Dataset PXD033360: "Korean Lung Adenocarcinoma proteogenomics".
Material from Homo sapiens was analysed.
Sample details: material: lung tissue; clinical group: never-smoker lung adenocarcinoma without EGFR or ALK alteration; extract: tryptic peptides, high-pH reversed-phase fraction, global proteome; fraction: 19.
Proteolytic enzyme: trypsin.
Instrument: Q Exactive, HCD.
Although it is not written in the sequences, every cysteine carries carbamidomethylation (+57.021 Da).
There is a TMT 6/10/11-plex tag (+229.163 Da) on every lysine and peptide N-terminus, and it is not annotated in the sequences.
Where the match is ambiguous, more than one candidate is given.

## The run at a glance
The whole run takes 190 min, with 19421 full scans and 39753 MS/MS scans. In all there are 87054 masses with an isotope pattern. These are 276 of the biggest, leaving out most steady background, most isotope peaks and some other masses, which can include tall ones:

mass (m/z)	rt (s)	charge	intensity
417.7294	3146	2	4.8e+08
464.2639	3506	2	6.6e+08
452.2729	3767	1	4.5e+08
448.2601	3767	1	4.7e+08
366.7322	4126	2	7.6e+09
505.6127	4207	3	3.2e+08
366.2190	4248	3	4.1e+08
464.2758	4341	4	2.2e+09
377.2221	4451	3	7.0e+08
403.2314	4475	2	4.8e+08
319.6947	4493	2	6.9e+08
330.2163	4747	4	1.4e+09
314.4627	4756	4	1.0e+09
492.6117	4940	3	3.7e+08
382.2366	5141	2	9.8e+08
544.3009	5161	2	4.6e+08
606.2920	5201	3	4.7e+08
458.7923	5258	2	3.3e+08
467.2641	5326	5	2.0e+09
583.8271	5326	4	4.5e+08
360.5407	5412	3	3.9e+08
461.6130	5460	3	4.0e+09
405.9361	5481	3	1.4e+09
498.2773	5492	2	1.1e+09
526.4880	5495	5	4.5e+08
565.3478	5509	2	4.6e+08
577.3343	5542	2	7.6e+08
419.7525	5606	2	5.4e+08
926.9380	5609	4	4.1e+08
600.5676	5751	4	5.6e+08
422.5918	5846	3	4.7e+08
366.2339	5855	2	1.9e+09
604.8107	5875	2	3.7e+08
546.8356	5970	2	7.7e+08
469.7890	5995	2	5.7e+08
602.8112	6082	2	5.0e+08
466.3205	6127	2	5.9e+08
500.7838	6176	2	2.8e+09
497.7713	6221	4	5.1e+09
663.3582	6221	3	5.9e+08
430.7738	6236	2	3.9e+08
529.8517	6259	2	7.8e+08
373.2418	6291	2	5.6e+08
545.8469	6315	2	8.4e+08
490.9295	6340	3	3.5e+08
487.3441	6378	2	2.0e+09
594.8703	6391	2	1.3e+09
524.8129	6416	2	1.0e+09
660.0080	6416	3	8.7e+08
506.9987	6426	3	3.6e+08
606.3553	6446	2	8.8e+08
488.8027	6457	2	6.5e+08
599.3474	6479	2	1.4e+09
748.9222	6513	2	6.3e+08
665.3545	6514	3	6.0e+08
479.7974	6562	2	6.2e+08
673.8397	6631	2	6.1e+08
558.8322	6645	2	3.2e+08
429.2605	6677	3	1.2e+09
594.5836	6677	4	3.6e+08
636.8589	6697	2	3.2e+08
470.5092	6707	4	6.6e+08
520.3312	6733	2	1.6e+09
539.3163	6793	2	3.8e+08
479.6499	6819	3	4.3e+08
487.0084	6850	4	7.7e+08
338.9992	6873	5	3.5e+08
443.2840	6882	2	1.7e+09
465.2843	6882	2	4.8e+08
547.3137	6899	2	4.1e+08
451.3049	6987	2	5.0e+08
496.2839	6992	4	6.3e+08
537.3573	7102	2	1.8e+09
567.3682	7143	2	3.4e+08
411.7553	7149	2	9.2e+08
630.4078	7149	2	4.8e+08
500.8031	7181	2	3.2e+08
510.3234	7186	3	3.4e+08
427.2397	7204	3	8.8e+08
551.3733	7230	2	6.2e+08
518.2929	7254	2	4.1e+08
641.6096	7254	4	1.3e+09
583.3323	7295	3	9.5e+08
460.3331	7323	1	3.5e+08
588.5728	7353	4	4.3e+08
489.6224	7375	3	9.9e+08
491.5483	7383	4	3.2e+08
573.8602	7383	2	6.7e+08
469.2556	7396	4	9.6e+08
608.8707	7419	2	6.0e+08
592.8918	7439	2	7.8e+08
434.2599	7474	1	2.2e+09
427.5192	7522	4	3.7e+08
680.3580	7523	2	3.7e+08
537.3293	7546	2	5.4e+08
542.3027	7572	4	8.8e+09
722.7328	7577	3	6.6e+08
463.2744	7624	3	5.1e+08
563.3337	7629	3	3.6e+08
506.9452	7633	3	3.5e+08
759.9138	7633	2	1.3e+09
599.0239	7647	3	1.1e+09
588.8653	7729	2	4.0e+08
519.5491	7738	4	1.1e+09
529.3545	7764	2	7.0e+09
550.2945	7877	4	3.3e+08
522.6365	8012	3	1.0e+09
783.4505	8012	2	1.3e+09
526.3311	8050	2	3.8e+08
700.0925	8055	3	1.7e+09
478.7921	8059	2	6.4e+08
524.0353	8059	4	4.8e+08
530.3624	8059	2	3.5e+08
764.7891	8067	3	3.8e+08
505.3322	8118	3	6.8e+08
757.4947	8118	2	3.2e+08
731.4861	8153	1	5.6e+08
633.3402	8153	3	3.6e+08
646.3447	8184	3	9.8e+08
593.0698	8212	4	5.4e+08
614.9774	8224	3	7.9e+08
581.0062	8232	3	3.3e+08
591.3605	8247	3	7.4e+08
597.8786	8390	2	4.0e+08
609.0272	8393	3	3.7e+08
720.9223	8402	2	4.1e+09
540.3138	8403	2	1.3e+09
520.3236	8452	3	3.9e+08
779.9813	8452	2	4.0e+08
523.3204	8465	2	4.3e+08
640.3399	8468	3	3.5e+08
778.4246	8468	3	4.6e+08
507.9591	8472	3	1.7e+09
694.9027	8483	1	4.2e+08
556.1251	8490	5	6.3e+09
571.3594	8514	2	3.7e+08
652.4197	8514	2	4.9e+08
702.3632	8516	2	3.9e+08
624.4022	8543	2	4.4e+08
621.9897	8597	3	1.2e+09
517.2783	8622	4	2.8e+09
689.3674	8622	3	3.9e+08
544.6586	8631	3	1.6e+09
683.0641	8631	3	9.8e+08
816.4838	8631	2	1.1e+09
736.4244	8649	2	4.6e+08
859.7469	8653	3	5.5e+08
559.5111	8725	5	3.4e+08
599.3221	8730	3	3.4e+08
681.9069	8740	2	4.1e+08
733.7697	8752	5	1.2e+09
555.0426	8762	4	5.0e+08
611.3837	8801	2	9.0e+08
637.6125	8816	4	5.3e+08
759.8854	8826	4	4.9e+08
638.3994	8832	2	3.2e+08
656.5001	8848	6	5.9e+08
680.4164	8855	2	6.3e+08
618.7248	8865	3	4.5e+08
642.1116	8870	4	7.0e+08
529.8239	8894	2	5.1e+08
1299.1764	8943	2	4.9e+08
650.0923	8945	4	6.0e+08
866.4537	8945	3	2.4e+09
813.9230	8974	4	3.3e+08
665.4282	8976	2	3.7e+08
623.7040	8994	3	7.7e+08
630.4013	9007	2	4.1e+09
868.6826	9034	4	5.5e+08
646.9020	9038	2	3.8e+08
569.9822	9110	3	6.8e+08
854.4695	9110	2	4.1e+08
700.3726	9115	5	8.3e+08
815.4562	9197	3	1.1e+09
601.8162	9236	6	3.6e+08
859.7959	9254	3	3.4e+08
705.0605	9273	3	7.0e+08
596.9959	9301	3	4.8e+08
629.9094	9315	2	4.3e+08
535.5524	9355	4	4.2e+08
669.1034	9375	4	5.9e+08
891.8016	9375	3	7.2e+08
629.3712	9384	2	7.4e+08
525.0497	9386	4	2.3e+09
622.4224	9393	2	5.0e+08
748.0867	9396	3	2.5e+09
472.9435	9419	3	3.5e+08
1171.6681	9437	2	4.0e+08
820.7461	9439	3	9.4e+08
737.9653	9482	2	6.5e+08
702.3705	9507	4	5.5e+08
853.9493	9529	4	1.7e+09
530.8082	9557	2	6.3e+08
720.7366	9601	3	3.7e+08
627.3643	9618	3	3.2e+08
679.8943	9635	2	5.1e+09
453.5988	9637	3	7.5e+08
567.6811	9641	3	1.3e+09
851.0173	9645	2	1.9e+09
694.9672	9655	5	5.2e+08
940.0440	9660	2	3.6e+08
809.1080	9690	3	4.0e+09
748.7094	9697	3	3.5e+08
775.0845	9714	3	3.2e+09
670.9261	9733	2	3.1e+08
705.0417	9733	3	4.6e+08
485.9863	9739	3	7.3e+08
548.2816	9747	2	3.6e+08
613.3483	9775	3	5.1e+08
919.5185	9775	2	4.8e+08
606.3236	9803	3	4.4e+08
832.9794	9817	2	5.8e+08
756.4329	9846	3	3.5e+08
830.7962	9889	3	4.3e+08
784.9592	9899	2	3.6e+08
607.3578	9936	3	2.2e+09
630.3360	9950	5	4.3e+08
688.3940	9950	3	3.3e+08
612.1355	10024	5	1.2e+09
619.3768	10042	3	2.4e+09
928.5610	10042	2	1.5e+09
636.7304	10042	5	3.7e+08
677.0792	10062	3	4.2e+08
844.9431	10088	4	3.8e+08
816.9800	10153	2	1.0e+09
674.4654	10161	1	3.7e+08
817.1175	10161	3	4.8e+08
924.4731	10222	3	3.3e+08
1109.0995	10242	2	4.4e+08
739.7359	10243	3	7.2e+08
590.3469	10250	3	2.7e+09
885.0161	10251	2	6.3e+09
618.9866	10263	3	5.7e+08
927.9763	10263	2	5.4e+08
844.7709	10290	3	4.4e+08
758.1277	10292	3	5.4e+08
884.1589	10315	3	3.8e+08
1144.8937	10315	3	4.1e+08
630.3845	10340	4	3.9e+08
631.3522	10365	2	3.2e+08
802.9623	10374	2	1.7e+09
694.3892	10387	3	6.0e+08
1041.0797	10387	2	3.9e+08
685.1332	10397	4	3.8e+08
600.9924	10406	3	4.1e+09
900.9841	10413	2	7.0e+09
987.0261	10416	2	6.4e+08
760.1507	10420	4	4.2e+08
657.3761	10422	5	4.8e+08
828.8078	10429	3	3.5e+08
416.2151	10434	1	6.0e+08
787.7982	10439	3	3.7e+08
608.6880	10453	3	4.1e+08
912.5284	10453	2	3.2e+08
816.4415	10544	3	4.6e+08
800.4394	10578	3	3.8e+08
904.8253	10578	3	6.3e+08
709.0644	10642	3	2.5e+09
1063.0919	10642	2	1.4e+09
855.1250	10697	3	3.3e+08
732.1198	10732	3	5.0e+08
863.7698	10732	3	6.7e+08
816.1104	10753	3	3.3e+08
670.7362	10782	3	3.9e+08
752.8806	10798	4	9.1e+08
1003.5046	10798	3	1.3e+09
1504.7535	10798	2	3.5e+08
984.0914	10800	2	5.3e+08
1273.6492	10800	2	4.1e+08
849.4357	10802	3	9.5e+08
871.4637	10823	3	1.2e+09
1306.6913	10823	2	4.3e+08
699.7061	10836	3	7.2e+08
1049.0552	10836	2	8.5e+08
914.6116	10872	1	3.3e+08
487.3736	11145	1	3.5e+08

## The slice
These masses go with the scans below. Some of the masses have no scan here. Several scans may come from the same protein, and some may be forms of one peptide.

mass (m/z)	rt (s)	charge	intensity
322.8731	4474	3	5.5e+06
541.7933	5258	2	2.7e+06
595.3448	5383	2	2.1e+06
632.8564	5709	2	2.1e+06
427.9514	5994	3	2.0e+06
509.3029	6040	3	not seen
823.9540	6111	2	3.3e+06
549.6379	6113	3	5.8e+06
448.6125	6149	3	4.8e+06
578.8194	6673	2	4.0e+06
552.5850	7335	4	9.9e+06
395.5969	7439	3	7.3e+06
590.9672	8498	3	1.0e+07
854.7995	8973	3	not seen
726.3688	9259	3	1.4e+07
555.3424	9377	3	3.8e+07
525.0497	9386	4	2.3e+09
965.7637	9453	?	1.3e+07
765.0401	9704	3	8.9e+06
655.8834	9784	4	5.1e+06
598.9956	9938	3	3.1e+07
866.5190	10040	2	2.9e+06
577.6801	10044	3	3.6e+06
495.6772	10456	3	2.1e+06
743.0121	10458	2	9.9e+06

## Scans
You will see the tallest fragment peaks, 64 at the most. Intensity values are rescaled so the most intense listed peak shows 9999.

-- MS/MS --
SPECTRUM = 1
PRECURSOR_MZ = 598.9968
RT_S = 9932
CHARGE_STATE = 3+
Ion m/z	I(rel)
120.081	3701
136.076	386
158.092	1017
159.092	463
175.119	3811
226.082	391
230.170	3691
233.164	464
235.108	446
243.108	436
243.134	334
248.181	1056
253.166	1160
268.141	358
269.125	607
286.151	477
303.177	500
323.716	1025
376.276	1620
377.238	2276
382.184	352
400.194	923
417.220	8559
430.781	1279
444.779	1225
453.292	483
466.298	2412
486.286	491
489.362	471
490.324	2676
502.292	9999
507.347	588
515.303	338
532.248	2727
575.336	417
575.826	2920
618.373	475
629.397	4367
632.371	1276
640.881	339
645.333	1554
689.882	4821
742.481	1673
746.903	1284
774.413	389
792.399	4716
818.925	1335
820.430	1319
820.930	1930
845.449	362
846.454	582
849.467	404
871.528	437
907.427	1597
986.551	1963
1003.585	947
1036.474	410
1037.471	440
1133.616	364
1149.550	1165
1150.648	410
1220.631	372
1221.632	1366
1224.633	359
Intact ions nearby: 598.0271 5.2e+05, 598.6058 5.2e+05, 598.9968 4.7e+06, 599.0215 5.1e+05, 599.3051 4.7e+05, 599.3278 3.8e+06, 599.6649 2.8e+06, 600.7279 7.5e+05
Fragment matches:
b6^2 502.29
y3 417.22
b9^2 689.88
y6 792.40
b3-NH3 629.40
y1 175.12
immonium F 120.08
whole tag 230.17
b7^2 575.83
y4 532.25
b2 490.32
b1 377.24
b6-NH3 986.55
b4-NH3 742.48
y7 907.43
y5 645.33
b10^2 746.90
b8^2 632.37
b5^2 444.78
y9 1149.55
b3^2 323.72
y1-NH3 158.09
b6 1003.59
y3-NH3 400.19
y2 303.18
y2-NH3 286.15
y8+i 1037.47
b5-NH3 871.53
internal NQ 243.11
y8 1036.47
b7 1150.65
b7-NH3 1133.62
internal LE 243.13
Matches:
  FLRLEDFLDNQR | 99%

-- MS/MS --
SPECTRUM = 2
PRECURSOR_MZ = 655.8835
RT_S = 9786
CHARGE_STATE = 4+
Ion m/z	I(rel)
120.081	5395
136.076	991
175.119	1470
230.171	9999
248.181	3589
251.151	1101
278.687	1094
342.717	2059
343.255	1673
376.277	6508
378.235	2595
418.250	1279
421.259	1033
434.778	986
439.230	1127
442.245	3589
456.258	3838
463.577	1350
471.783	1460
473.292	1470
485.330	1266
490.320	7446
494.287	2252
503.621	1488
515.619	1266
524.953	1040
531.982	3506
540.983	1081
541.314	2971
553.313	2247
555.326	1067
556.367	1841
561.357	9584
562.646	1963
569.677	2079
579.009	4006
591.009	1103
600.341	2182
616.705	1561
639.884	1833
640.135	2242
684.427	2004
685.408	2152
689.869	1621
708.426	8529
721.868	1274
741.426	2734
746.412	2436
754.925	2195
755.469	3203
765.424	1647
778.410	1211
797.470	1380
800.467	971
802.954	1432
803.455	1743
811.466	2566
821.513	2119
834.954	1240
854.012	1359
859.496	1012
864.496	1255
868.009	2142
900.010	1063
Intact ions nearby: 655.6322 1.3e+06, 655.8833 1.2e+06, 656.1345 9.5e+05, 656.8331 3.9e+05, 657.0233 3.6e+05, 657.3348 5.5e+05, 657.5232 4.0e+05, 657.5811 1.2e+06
Fragment matches:
whole tag 230.17
y3 561.36
y4 708.43
y2 490.32
y1 376.28
immonium F 120.08
internal RDAI 456.26
b13^3 600.34
b4 685.41
y5 821.51
b12^3 562.65
b1 343.26
y2-NH3 473.29
b9^3 463.58
b10-NH3^2 721.87
b12-NH3^2 834.95
b11-NH3^2 778.41
b13^2 900.01
b11^3 524.95
b5^2 421.26
Matches:
  IINDREM(+15.99)RDAIILIFANK isolated at M+1 | 99%

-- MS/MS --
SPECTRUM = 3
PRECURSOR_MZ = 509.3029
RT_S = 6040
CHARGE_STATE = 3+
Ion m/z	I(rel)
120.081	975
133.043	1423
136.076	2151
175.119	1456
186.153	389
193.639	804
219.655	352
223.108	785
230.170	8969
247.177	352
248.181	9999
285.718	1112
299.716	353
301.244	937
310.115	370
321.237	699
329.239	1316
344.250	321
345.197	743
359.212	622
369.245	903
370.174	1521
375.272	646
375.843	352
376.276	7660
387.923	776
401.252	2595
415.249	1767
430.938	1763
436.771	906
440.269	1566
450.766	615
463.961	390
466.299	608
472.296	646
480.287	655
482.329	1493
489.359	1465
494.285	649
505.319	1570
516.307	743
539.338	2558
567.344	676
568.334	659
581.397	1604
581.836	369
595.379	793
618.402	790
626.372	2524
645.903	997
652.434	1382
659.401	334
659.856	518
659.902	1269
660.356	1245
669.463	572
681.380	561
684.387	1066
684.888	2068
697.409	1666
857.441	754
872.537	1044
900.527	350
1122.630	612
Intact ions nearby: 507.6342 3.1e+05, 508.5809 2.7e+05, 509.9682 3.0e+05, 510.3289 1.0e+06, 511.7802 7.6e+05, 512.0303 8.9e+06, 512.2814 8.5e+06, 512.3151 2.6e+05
Fragment matches:
whole tag 230.17
y1 376.28
y2 539.34
y3 626.37
immonium Y 136.08
b5^2 415.25
y4 697.41
b3-NH3 581.40
b2-NH3 482.33
immonium C(cam) 133.04
b4-NH3 652.43
a6 872.54
b1^2 193.64
y5 857.44
b7^2 494.29
b6^2 450.77
y8-H2O 1122.63
b4 669.46
b3^2 299.72
b6 900.53
Matches:
  RIVACASYK | 99%

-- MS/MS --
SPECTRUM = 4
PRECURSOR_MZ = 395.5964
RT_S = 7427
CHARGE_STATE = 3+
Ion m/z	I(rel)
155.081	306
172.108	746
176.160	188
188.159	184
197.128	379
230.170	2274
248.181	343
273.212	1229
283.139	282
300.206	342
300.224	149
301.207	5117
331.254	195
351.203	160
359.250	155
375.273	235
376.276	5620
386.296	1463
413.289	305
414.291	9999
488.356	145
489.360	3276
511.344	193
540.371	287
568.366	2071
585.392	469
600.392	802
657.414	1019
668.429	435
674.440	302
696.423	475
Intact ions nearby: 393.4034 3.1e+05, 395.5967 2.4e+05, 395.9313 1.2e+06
Fragment matches:
b2 414.29
y1 376.28
b1 301.21
y2 489.36
whole tag 230.17
b4 568.37
a2 386.30
a1 273.21
y4-NH3 657.41
y3-NH3 600.39
b5 696.42
a5 668.43
internal PG 155.08
y4 674.44
a4 540.37
internal PGQ 283.14
b3 511.34
y1-NH3 359.25
Matches:
  ALPGQLK | 90%

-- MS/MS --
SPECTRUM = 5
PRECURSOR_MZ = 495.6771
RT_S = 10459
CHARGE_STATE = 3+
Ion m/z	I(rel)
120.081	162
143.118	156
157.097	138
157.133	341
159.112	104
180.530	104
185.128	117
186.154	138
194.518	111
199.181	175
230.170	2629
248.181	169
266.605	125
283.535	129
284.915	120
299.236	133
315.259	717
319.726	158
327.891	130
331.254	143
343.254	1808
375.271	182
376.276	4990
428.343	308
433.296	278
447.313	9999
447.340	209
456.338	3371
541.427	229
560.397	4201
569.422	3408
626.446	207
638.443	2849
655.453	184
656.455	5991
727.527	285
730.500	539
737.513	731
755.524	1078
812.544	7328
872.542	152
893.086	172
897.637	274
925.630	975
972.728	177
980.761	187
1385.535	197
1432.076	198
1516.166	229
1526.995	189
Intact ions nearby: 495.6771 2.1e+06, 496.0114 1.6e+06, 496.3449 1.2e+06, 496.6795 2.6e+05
Fragment matches:
y2 447.31
b6 812.54
b4 656.46
y1 376.28
y3 560.40
b3 569.42
b2 456.34
b4-H2O 638.44
whole tag 230.17
b1 343.25
b5 755.52
b7 925.63
b5-H2O 737.51
a1 315.26
y5 730.50
internal LA-CO 157.13
a2 428.34
a5 727.53
a7 897.64
a3 541.43
internal VG 157.10
internal LA 185.13
Matches:
  LLLSVGILAK | 99%

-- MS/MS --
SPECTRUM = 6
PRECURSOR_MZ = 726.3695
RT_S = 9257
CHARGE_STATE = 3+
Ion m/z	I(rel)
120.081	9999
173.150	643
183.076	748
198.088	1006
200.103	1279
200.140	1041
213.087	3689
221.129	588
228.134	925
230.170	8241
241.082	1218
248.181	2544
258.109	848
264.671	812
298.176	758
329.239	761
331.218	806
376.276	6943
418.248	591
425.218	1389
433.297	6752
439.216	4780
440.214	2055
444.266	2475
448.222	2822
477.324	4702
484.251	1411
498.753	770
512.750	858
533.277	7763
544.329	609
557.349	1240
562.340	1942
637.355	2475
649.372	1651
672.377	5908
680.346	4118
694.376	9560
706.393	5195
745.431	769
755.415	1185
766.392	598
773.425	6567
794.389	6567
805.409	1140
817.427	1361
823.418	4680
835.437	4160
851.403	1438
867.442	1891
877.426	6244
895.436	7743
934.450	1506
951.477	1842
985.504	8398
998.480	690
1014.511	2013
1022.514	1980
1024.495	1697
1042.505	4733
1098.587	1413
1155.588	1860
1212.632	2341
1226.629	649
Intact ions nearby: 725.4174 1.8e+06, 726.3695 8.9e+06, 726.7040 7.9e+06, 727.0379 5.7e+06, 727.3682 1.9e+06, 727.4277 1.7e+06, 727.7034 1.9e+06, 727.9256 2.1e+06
Fragment matches:
immonium F 120.08
y4 694.38
whole tag 230.17
b3 533.28
b6 895.44
y1 376.28
b5 794.39
b6-H2O 877.43
b7 1042.51
y2 477.32
y5 823.42
b4 680.35
y3 637.36
a7 1014.51
y7 1022.51
a6 867.44
b8 1155.59
y6 951.48
b7-H2O 1024.50
y6-NH3 934.45
internal AQ 200.10
y5-H2O 805.41
internal QE 258.11
b1 331.22
b9 1226.63
a5 766.39
b2 418.25
Matches:
  TSDFNTFLAQEGCTK | 99%

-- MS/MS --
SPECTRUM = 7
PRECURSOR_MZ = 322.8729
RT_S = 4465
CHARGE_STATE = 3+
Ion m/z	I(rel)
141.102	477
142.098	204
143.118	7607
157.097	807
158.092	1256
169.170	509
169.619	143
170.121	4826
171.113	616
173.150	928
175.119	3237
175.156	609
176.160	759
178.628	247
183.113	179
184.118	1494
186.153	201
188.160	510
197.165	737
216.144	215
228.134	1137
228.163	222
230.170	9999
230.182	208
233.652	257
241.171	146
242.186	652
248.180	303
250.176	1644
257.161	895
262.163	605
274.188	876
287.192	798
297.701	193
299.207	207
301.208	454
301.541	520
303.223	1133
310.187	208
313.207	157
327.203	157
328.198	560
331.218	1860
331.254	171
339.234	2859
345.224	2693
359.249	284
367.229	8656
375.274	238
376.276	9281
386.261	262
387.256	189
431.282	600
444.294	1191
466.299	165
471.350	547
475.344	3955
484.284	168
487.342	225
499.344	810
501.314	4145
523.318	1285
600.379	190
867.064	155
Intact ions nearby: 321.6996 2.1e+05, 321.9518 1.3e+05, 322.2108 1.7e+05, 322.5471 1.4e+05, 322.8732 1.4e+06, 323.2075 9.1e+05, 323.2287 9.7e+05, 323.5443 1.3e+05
Fragment matches:
whole tag 230.17
b1 367.23
y5 501.31
y1 175.12
a1 339.23
y3 345.22
b1^2 184.12
b3 523.32
y1-NH3 158.09
y4 444.29
internal GVA 228.13
y2-NH3 257.16
y2 274.19
b3^2 262.16
y3-NH3 328.20
b2^2 233.65
y6 600.38
y5-NH3 484.28
b2 466.30
internal VGVA 327.20
Matches:
  HVGVAVR | 99%

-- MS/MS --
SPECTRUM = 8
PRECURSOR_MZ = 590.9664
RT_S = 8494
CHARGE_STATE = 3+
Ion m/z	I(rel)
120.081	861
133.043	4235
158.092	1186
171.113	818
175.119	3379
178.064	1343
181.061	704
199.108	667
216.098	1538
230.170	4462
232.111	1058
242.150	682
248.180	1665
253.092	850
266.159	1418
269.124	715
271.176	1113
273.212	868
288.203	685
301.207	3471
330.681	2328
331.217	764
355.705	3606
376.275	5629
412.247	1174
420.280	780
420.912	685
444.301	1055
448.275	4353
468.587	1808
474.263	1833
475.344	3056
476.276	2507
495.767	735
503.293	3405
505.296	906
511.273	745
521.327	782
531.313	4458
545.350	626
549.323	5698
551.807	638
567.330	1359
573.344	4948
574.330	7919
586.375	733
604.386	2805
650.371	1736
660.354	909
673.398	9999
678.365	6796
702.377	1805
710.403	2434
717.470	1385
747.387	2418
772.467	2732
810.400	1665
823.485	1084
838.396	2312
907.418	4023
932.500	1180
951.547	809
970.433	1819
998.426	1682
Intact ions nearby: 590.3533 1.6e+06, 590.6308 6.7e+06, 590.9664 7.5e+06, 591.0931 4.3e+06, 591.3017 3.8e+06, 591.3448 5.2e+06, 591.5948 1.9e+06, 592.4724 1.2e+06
Fragment matches:
y6 673.40
y5 574.33
b4 678.37
b3 549.32
whole tag 230.17
b3-H2O 531.31
b2 448.28
immonium C(cam) 133.04
b1 301.21
y4 503.29
y1 175.12
y7 772.47
b5 838.40
a6 970.43
a4 650.37
b6 998.43
a5 810.40
internal SQ 216.10
y1-NH3 158.09
y8 932.50
y2-NH3 271.18
b4-H2O 660.35
a1 273.21
immonium F 120.08
internal VA 171.11
a3 521.33
a2 420.28
y2 288.20
internal QL 242.15
Matches:
  AFTECCVVASQLR isolated at M+1 | 99%

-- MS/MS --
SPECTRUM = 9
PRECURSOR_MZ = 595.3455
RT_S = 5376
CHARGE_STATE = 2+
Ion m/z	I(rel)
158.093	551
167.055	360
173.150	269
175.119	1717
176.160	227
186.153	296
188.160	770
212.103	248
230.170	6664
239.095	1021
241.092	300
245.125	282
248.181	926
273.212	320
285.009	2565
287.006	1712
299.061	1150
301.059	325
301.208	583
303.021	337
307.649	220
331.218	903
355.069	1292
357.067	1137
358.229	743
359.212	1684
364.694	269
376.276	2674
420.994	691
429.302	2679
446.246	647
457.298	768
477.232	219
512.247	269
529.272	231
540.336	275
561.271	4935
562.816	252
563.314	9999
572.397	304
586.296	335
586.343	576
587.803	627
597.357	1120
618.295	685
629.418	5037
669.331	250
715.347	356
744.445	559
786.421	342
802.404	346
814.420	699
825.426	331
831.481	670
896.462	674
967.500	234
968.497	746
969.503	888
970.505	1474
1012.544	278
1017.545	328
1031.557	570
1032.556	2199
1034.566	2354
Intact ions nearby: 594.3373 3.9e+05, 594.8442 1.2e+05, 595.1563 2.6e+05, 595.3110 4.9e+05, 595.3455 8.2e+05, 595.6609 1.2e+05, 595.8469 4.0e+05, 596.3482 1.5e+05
Fragment matches:
whole tag 230.17
y4 629.42
b3 561.27
y1 376.28
b1 359.21
a1 331.22
b6 814.42
b4 618.30
y6 831.48
b2 446.25
precursor-H2O^2 586.34
y5 744.45
b5 715.35
a6 786.42
y3 572.40
Matches:
  ESN(+0.98)GPVK | 99%

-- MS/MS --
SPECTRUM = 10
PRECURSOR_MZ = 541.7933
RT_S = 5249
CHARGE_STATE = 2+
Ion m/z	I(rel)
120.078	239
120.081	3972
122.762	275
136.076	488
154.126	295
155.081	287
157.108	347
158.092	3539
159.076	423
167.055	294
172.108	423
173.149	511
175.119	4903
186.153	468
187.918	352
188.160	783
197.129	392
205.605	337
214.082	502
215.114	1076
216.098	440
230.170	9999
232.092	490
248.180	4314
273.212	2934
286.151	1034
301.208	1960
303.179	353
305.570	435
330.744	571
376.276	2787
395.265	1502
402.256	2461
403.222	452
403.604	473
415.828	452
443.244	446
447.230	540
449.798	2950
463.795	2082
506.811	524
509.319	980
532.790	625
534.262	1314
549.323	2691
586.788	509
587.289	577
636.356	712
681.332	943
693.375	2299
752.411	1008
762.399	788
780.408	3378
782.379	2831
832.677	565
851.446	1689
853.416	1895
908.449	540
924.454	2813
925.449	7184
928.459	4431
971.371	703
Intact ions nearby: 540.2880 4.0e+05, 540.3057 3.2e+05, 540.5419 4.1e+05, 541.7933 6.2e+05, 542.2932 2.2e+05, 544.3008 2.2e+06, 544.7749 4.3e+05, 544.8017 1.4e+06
Fragment matches:
whole tag 230.17
y1 175.12
immonium F 120.08
y1-NH3 158.09
b6 780.41
a1 273.21
y8 782.38
b3 549.32
b2 402.26
b5 693.38
b1 301.21
b7 851.45
y6 534.26
y2-NH3 215.11
y3-NH3 286.15
a6 752.41
y7 681.33
b6-H2O 762.40
b4 636.36
precursor-H2O^2 532.79
y5 447.23
internal SGS-H2O 214.08
internal SGS 232.09
internal GSA 216.10
internal SA 159.08
y3 303.18
y1-H2O 157.11
Matches:
  ATFSGSAGR | 99%

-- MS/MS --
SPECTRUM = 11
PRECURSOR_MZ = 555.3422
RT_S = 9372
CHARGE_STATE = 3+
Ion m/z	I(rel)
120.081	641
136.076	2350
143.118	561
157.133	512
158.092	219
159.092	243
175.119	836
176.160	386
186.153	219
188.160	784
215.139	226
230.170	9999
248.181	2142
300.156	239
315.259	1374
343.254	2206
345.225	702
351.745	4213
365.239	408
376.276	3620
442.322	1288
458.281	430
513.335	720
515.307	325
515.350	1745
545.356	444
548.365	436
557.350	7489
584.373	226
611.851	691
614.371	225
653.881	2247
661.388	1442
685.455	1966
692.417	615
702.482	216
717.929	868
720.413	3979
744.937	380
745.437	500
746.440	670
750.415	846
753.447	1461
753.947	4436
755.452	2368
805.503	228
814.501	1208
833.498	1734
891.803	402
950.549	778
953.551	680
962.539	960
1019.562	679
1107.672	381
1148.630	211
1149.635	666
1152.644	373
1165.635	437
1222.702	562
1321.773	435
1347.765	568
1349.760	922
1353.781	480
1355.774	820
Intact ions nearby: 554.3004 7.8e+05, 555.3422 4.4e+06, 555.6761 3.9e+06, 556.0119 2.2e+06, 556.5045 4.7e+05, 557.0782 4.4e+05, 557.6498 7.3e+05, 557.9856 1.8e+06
Fragment matches:
whole tag 230.17
b3 557.35
y4^2 351.75
b4 720.41
y1 376.28
immonium Y 136.08
b1 343.25
y4-NH3 685.46
y2-NH3 515.35
b5 833.50
y9^2 661.39
a1 315.26
b2 442.32
y5-NH3 814.50
b6 962.54
y8^2 611.85
b7 1019.56
a4 692.42
y8 1222.70
y9 1321.77
y7 1107.67
internal LEG 300.16
a5 805.50
y4 702.48
Matches:
  LVDYLEGIRK | 99%

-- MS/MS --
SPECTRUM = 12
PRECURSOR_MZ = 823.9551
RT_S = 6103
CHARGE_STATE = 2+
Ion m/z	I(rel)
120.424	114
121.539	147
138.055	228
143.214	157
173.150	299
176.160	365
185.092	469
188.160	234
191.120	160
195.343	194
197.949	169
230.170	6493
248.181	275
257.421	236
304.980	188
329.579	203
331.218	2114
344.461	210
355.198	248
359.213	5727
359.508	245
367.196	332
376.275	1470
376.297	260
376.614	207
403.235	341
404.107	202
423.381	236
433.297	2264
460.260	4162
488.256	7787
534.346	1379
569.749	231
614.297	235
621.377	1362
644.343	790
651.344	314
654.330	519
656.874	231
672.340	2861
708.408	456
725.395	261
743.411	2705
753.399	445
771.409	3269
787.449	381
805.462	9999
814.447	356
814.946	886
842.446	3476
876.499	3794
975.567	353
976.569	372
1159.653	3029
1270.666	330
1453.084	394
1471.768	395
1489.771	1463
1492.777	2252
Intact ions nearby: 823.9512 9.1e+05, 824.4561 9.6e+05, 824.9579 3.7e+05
Fragment matches:
y6 805.46
b2 488.26
whole tag 230.17
b1 359.21
a2 460.26
y7 876.50
b6 842.45
b5 771.41
y10 1159.65
b4 672.34
a5 743.41
y2 433.30
a1 331.22
y1 376.28
y3 534.35
y4 621.38
precursor-H2O^2 814.95
a4 644.34
b4-H2O 654.33
internal PS 185.09
y5 708.41
b5-H2O 753.40
y6-H2O 787.45
y8+i 976.57
a6 814.45
y8 975.57
y6^2 403.24
internal PSVA 355.20
Matches:
  EEPSVAPSSTGK | 99%

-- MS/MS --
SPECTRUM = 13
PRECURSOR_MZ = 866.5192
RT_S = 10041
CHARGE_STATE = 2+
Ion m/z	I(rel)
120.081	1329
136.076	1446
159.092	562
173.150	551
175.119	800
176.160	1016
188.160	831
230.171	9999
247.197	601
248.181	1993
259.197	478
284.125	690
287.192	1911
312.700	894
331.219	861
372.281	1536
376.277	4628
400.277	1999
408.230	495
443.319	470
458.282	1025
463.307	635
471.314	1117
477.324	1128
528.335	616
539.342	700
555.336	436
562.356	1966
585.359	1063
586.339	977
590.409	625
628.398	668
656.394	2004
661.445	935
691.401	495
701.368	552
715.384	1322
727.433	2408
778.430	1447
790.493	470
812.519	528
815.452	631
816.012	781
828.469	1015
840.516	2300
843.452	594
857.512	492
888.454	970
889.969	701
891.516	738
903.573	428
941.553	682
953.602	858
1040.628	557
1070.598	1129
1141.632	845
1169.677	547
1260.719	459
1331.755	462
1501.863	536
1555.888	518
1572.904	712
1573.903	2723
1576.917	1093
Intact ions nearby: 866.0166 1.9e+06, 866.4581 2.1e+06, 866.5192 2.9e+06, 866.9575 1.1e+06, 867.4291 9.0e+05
Fragment matches:
whole tag 230.17
y1 376.28
b7 727.43
b8 840.52
b6 656.39
b2 400.28
y2 562.36
b1 287.19
a2 372.28
y4 778.43
b3 471.31
b5 585.36
b9 953.60
y5 891.52
a6 628.40
b4 528.34
immonium W 159.09
b10 1040.63
b11 1169.68
a8 812.52
y3 691.40
a1 259.20
a3 443.32
y11 1331.76
y10 1260.72
Matches:
  GLAGGAALLSEWK isolated at M+1 | 99%

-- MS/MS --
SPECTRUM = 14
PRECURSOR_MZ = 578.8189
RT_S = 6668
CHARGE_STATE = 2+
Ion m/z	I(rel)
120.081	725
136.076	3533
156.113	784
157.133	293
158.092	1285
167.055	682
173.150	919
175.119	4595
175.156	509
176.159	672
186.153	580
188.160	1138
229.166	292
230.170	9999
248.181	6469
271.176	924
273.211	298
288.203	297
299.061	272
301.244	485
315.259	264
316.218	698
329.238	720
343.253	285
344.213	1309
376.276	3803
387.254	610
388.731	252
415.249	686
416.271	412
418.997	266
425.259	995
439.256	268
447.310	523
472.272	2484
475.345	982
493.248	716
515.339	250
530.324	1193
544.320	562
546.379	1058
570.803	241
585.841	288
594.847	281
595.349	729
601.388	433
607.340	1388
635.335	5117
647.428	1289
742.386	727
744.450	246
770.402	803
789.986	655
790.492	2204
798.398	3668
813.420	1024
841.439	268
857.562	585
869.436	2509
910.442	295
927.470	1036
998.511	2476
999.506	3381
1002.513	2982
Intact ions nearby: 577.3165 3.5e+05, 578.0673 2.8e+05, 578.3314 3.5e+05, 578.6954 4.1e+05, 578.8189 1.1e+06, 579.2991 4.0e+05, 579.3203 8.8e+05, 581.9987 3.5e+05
Fragment matches:
whole tag 230.17
b4 635.34
y1 175.12
b5 798.40
immonium Y 136.08
b6 869.44
b3 472.27
a4 607.34
b1 344.21
y1-NH3 158.09
y7 813.42
y2-NH3 271.18
a5 770.40
y6 742.39
a1 316.22
b2 415.25
a2 387.25
y2 288.20
a6 841.44
Matches:
  NAGYYALR | 99%

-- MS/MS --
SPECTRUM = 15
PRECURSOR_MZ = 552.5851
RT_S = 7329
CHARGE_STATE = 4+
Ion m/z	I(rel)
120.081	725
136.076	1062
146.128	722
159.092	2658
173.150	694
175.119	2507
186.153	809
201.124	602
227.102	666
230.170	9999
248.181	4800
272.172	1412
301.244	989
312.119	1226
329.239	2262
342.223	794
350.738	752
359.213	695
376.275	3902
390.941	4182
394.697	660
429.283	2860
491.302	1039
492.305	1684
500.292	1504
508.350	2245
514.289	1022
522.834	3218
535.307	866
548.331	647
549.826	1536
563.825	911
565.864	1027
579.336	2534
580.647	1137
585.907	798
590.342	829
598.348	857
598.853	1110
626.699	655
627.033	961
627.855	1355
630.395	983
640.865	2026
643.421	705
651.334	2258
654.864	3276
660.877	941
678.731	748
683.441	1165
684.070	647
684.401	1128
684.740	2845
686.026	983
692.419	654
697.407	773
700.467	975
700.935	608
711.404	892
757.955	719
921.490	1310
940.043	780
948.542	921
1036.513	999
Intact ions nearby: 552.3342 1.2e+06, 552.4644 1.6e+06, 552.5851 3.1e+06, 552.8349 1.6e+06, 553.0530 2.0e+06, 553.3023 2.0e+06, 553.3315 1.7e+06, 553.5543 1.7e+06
Fragment matches:
whole tag 230.17
y6^3 390.94
y7^3 429.28
b3 579.34
y1 175.12
b1 329.24
b2 492.31
b6 921.49
y4-NH3 683.44
immonium Y 136.08
b7 1036.51
a1 301.24
y4 700.47
y12^3+i 627.03
y6^2 585.91
y4-NH3^2 342.22
y4^2 350.74
y9^2 757.96
y7^2 643.42
y12^3 626.70
b4 692.42
y8^2 700.94
Matches:
  VYSLNDDLKPAKR isolated at M+1 | 99%

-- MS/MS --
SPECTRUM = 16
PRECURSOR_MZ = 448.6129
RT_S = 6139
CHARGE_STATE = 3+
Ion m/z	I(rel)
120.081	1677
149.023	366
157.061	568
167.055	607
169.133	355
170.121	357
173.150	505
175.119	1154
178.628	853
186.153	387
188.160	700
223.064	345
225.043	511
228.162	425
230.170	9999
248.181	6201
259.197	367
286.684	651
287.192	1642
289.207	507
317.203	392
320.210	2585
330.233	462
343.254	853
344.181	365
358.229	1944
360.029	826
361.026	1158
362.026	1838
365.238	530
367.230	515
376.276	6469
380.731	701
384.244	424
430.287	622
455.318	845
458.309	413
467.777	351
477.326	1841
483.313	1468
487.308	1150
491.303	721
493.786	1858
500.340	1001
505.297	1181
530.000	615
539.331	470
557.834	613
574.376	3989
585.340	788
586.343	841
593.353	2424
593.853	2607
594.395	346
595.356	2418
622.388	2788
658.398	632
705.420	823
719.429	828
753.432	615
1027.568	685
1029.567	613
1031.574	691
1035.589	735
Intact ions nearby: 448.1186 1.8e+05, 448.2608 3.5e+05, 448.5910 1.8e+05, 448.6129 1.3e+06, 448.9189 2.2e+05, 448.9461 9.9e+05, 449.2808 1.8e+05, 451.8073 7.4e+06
Fragment matches:
whole tag 230.17
y1 376.28
y3 574.38
b4-NH3 622.39
b4^2 320.21
y2 477.33
b1 287.19
b3 483.31
a3 455.32
y4 705.42
b5-NH3 753.43
b2 384.24
a1 259.20
Matches:
  GPVRMPTK | 99%

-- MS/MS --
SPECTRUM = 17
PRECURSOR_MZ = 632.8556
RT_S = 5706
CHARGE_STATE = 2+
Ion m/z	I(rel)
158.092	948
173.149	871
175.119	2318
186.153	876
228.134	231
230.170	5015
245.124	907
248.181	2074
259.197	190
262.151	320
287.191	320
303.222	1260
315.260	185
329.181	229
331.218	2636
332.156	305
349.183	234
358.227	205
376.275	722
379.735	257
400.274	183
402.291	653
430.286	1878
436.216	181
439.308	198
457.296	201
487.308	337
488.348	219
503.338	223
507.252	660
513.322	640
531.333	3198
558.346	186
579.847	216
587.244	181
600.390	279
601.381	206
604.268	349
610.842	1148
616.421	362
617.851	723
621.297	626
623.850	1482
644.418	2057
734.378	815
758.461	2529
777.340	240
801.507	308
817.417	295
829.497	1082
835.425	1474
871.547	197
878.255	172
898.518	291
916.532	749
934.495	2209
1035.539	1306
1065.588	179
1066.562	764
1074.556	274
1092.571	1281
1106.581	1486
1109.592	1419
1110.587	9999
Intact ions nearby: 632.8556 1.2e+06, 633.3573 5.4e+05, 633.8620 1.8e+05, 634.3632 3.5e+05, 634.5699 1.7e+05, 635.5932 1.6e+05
Fragment matches:
whole tag 230.17
b3 531.33
b1 331.22
b5 758.46
y1 175.12
y9 934.50
b4 644.42
b2 430.29
precursor-H2O^2 623.85
y8 835.43
a1 303.22
b6 829.50
y1-NH3 158.09
y2-NH3 245.12
y7 734.38
b7 916.53
y5 507.25
a2 402.29
b3-H2O 513.32
y6 621.30
a4 616.42
y6-NH3 604.27
y2 262.15
a6 801.51
y3-NH3 332.16
y8-H2O 817.42
b7-H2O 898.52
y3 349.18
internal IN 228.13
internal TIN 329.18
a3 503.34
y4 436.22
Matches:
  TVTINASSSR | 99%

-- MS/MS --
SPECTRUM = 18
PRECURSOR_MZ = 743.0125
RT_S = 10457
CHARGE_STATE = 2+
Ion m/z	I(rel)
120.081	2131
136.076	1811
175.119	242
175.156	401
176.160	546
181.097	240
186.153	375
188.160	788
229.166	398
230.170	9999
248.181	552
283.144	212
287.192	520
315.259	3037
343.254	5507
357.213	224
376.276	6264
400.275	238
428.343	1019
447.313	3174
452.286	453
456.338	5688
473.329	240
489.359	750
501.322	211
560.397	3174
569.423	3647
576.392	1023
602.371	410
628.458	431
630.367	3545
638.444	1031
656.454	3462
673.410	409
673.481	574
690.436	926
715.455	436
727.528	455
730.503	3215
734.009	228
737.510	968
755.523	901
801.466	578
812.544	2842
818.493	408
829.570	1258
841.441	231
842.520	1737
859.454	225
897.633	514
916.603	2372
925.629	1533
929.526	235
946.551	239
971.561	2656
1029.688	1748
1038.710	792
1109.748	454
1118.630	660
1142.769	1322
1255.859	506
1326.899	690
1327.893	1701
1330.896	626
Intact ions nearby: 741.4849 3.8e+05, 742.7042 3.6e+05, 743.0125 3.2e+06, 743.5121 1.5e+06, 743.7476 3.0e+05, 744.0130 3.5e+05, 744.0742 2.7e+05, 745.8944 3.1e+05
The same neutral mass as scan 5, at another charge and at about the same time. Shared peaks include scan 5's b4, b5, b6, b7, y1, y2, y3 and y5.
Fragment matches:
whole tag 230.17
y1 376.28
b2 456.34
b1 343.25
b3 569.42
b4 656.45
y5 730.50
y2 447.31
y3 560.40
a1 315.26
b6 812.54
y7 916.60
y8 1029.69
b7 925.63
y9 1142.77
y6 829.57
b4-H2O 638.44
a2 428.34
b5-H2O 737.51
b5 755.52
b8 1038.71
y4 673.48
a7 897.63
a5 727.53
b9 1109.75
a4 628.46
precursor-H2O^2 734.01
internal LSVG 357.21
Matches:
  LLLSVGILAK | 99%
Looks chimeric with: GLTELVEFYQQNSLK, 3+, precursor 743.08. Ions: b2 400.28, y2 489.36, b3 501.32, y3 576.39, b4 630.37, y4 690.44, y5 818.49, b6 842.52, y6 946.55, b7 971.56, b8 1118.63

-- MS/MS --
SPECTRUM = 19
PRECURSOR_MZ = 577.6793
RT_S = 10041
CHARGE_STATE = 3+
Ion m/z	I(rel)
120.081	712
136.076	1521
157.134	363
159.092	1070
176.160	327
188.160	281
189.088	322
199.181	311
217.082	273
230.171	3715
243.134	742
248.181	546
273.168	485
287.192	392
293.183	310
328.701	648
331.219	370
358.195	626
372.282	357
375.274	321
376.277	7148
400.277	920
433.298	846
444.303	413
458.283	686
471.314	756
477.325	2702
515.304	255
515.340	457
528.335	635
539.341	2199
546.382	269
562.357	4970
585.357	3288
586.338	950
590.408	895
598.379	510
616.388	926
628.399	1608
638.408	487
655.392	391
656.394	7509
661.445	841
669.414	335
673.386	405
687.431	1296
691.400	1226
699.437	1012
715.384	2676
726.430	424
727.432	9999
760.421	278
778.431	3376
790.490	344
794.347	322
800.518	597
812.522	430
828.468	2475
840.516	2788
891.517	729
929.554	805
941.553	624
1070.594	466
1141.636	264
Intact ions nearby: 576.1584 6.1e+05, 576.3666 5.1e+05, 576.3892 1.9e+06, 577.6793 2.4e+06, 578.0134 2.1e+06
Fragment matches:
b7 727.43
b6 656.39
y1 376.28
y2 562.36
whole tag 230.17
y4 778.43
b5 585.36
b8 840.52
a6 628.40
y3 691.40
immonium W 159.09
a7 699.44
b2 400.28
b3 471.31
y5 891.52
b4 528.34
y2-NH3^2 273.17
a8 812.52
y3-H2O 673.39
b1 287.19
a2 372.28
internal SE-CO 189.09
y4-H2O 760.42
internal SE 217.08
Matches:
  GLAGGAALLSEWK | 99%

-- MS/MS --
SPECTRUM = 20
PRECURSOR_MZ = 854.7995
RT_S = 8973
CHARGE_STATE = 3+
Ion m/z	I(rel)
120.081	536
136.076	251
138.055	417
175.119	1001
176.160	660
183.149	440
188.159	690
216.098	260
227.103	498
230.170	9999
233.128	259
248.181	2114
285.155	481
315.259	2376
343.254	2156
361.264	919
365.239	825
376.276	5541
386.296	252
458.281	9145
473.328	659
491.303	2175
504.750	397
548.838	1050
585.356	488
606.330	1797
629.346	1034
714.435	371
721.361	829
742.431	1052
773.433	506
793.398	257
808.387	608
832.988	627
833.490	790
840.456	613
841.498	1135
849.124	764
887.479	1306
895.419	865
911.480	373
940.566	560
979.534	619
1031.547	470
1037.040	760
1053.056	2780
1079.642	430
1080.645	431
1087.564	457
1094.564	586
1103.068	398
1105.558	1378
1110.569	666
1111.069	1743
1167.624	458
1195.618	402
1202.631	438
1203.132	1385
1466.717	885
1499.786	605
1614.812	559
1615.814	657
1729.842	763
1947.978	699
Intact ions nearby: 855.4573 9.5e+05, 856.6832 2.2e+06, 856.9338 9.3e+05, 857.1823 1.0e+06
Fragment matches:
whole tag 230.17
b2 458.28
y1 376.28
y17^2 1053.06
a1 315.26
y2 491.30
b1 343.25
y3 606.33
y18^2+i 1111.07
y8 1105.56
b6 841.50
b5 742.43
b8^2 548.84
b4 629.35
y11 1466.72
y6 895.42
y4 721.36
precursor-NH3^3 849.12
y18^2 1110.57
y5 808.39
b7 940.57
internal GNL 285.16
b8-NH3+i 1080.65
b8-NH3 1079.64
a5 714.44
immonium Y 136.08
Matches:
  IDGNLVVRPYTPISSDDDK | 99%

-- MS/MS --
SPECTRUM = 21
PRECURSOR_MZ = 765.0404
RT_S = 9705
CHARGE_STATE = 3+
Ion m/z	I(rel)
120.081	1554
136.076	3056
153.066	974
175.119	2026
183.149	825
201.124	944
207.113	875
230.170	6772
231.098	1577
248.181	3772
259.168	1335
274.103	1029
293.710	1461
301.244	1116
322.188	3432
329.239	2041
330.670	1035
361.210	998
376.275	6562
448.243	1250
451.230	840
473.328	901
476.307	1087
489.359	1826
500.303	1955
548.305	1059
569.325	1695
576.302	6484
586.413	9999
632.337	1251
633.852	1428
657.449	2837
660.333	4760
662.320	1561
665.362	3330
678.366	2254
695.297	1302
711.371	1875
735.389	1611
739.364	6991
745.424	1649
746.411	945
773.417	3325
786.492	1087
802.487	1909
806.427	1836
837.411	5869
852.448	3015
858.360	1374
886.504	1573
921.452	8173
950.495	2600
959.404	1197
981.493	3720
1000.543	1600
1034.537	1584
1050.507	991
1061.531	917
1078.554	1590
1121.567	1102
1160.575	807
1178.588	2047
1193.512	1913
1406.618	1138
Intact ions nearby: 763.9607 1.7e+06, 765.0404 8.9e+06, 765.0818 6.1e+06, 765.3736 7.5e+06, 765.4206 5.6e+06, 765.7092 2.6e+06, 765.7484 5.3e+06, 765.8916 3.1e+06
Fragment matches:
b4 739.36
whole tag 230.17
b3 576.30
y7 837.41
b6 981.49
y2 322.19
y5 665.36
immonium Y 136.08
b5 852.45
y8 950.50
y1 175.12
a4 711.37
y9 1078.55
immonium F 120.08
b2 448.24
a3 548.31
internal GDT 274.10
b1 361.21
b7-H2O 1050.51
y9-NH3 1061.53
y3 451.23
Matches:
  MSQYLESM(+15.99)QIGDTIEFR | 99%

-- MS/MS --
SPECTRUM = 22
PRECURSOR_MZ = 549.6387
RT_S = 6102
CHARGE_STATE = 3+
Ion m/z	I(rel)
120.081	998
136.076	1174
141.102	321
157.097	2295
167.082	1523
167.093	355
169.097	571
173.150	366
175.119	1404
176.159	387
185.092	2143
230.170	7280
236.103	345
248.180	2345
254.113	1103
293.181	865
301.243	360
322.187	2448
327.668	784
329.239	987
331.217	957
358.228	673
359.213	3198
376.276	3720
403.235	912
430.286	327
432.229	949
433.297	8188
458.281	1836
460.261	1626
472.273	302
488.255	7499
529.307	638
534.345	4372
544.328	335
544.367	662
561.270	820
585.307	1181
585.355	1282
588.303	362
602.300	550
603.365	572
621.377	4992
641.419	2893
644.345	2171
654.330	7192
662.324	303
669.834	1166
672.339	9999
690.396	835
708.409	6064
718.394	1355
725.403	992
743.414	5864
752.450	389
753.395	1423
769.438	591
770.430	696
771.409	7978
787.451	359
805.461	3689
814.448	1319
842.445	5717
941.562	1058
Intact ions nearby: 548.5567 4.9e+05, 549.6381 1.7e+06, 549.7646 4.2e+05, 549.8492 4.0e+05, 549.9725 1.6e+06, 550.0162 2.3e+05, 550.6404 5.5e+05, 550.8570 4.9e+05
The same neutral mass as scan 12, in a different charge state and at about the same time. Recurring here: scan 12's b6, y1, y2, y3, y4, y5, y6 and y6^2.
Fragment matches:
b4 672.34
y2 433.30
b5 771.41
b2 488.26
whole tag 230.17
b4-H2O 654.33
y5 708.41
a5 743.41
b6 842.45
y4 621.38
y3 534.35
y1 376.28
y6 805.46
b1 359.21
internal PS-CO 157.10
a4 644.35
internal PS 185.09
a2 460.26
internal PS-H2O 167.08
b5-H2O 753.40
a6 814.45
b3 585.31
a1 331.22
y6^2 403.24
y5-H2O 690.40
y4-H2O 603.37
internal AP 169.10
y6-H2O 787.45
internal AP-CO 141.10
Matches:
  EEPSVAPSSTGK | 99%

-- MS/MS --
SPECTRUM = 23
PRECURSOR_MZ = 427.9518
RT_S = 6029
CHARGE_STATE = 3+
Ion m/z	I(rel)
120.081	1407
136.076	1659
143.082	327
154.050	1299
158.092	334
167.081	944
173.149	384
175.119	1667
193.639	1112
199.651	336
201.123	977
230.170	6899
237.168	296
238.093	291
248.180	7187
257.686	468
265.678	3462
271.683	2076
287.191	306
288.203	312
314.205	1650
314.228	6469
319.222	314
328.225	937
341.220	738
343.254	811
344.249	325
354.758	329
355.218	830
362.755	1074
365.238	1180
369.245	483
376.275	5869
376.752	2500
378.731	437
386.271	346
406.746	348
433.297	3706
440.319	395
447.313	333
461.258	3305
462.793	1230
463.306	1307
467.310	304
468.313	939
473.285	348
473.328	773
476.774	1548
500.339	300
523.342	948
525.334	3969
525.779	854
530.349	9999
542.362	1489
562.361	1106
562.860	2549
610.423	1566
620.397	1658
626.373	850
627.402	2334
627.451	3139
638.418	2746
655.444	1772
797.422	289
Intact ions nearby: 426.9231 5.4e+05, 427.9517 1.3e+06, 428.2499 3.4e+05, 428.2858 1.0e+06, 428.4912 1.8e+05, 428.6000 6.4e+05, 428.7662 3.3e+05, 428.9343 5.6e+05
Fragment matches:
y3 530.35
whole tag 230.17
y1 376.28
b3-NH3 525.33
y2 433.30
y3^2 265.68
a4 627.45
b4-NH3 638.42
b5^2 376.75
y4 627.40
b3^2 271.68
b4 655.44
y4^2 314.21
b3 542.36
b1^2 193.64
b2-NH3 468.31
b4^2 328.23
b1 386.27
b4-H2O^2 319.22
Matches:
  RVGLPPGK | 99%

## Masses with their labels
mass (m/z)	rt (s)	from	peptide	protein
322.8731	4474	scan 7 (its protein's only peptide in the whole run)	HVGVAVR	TRPM4 (rests on one peptide)
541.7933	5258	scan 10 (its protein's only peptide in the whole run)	ATFSGSAGR	IRS2 (rests on one peptide)
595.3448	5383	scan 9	ESN(+0.98)GPVK	SOD1
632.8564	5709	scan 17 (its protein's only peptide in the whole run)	TVTINASSSR	PTGS2 (rests on one peptide)
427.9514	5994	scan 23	RVGLPPGK	NOLC1
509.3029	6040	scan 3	RIVACASYK	C5
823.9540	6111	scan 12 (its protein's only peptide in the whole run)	EEPSVAPSSTGK	NDUFAF2 (rests on one peptide)
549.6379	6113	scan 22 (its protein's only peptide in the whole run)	EEPSVAPSSTGK	NDUFAF2 (rests on one peptide)
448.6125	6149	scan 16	GPVRMPTK	RPS20
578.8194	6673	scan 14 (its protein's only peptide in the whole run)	NAGYYALR	PDPR (rests on one peptide)
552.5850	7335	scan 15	VYSLNDDLKPAKR isolated at M+1	C5
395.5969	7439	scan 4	ALPGQLK	-
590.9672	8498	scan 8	AFTECCVVASQLR isolated at M+1	C5
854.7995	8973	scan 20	IDGNLVVRPYTPISSDDDK	CYB5R3
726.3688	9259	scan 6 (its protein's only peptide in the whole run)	TSDFNTFLAQEGCTK	CHORDC1 (rests on one peptide)
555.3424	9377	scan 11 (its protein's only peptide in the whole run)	LVDYLEGIRK	COA7 (rests on one peptide)
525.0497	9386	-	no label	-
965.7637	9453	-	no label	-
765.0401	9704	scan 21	MSQYLESM(+15.99)QIGDTIEFR	CYB5R3
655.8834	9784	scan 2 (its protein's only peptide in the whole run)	IINDREM(+15.99)RDAIILIFANK isolated at M+1	ARF6 (rests on one peptide)
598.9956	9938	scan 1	FLRLEDFLDNQR	PKN2
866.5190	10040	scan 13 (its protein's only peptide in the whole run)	GLAGGAALLSEWK isolated at M+1	SMPD3 (rests on one peptide)
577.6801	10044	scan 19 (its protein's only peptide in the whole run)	GLAGGAALLSEWK	SMPD3 (rests on one peptide)
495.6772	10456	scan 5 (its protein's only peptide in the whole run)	LLLSVGILAK	SLC35A1 (rests on one peptide)
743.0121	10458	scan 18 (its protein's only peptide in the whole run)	LLLSVGILAK	SLC35A1 (rests on one peptide)

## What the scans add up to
- Scans 3, 8 and 15: 3 peptides of Complement C5 (C5, P01031). These scans cover residues 145-157, 727-739 and 1401-1409 of its 1676 residues.
- Scans 20 and 21: 2 peptides of NADH-cytochrome b5 reductase 3 (CYB5R3, P00387). These scans cover residues 85-103 and 127-143 of its 301 residues.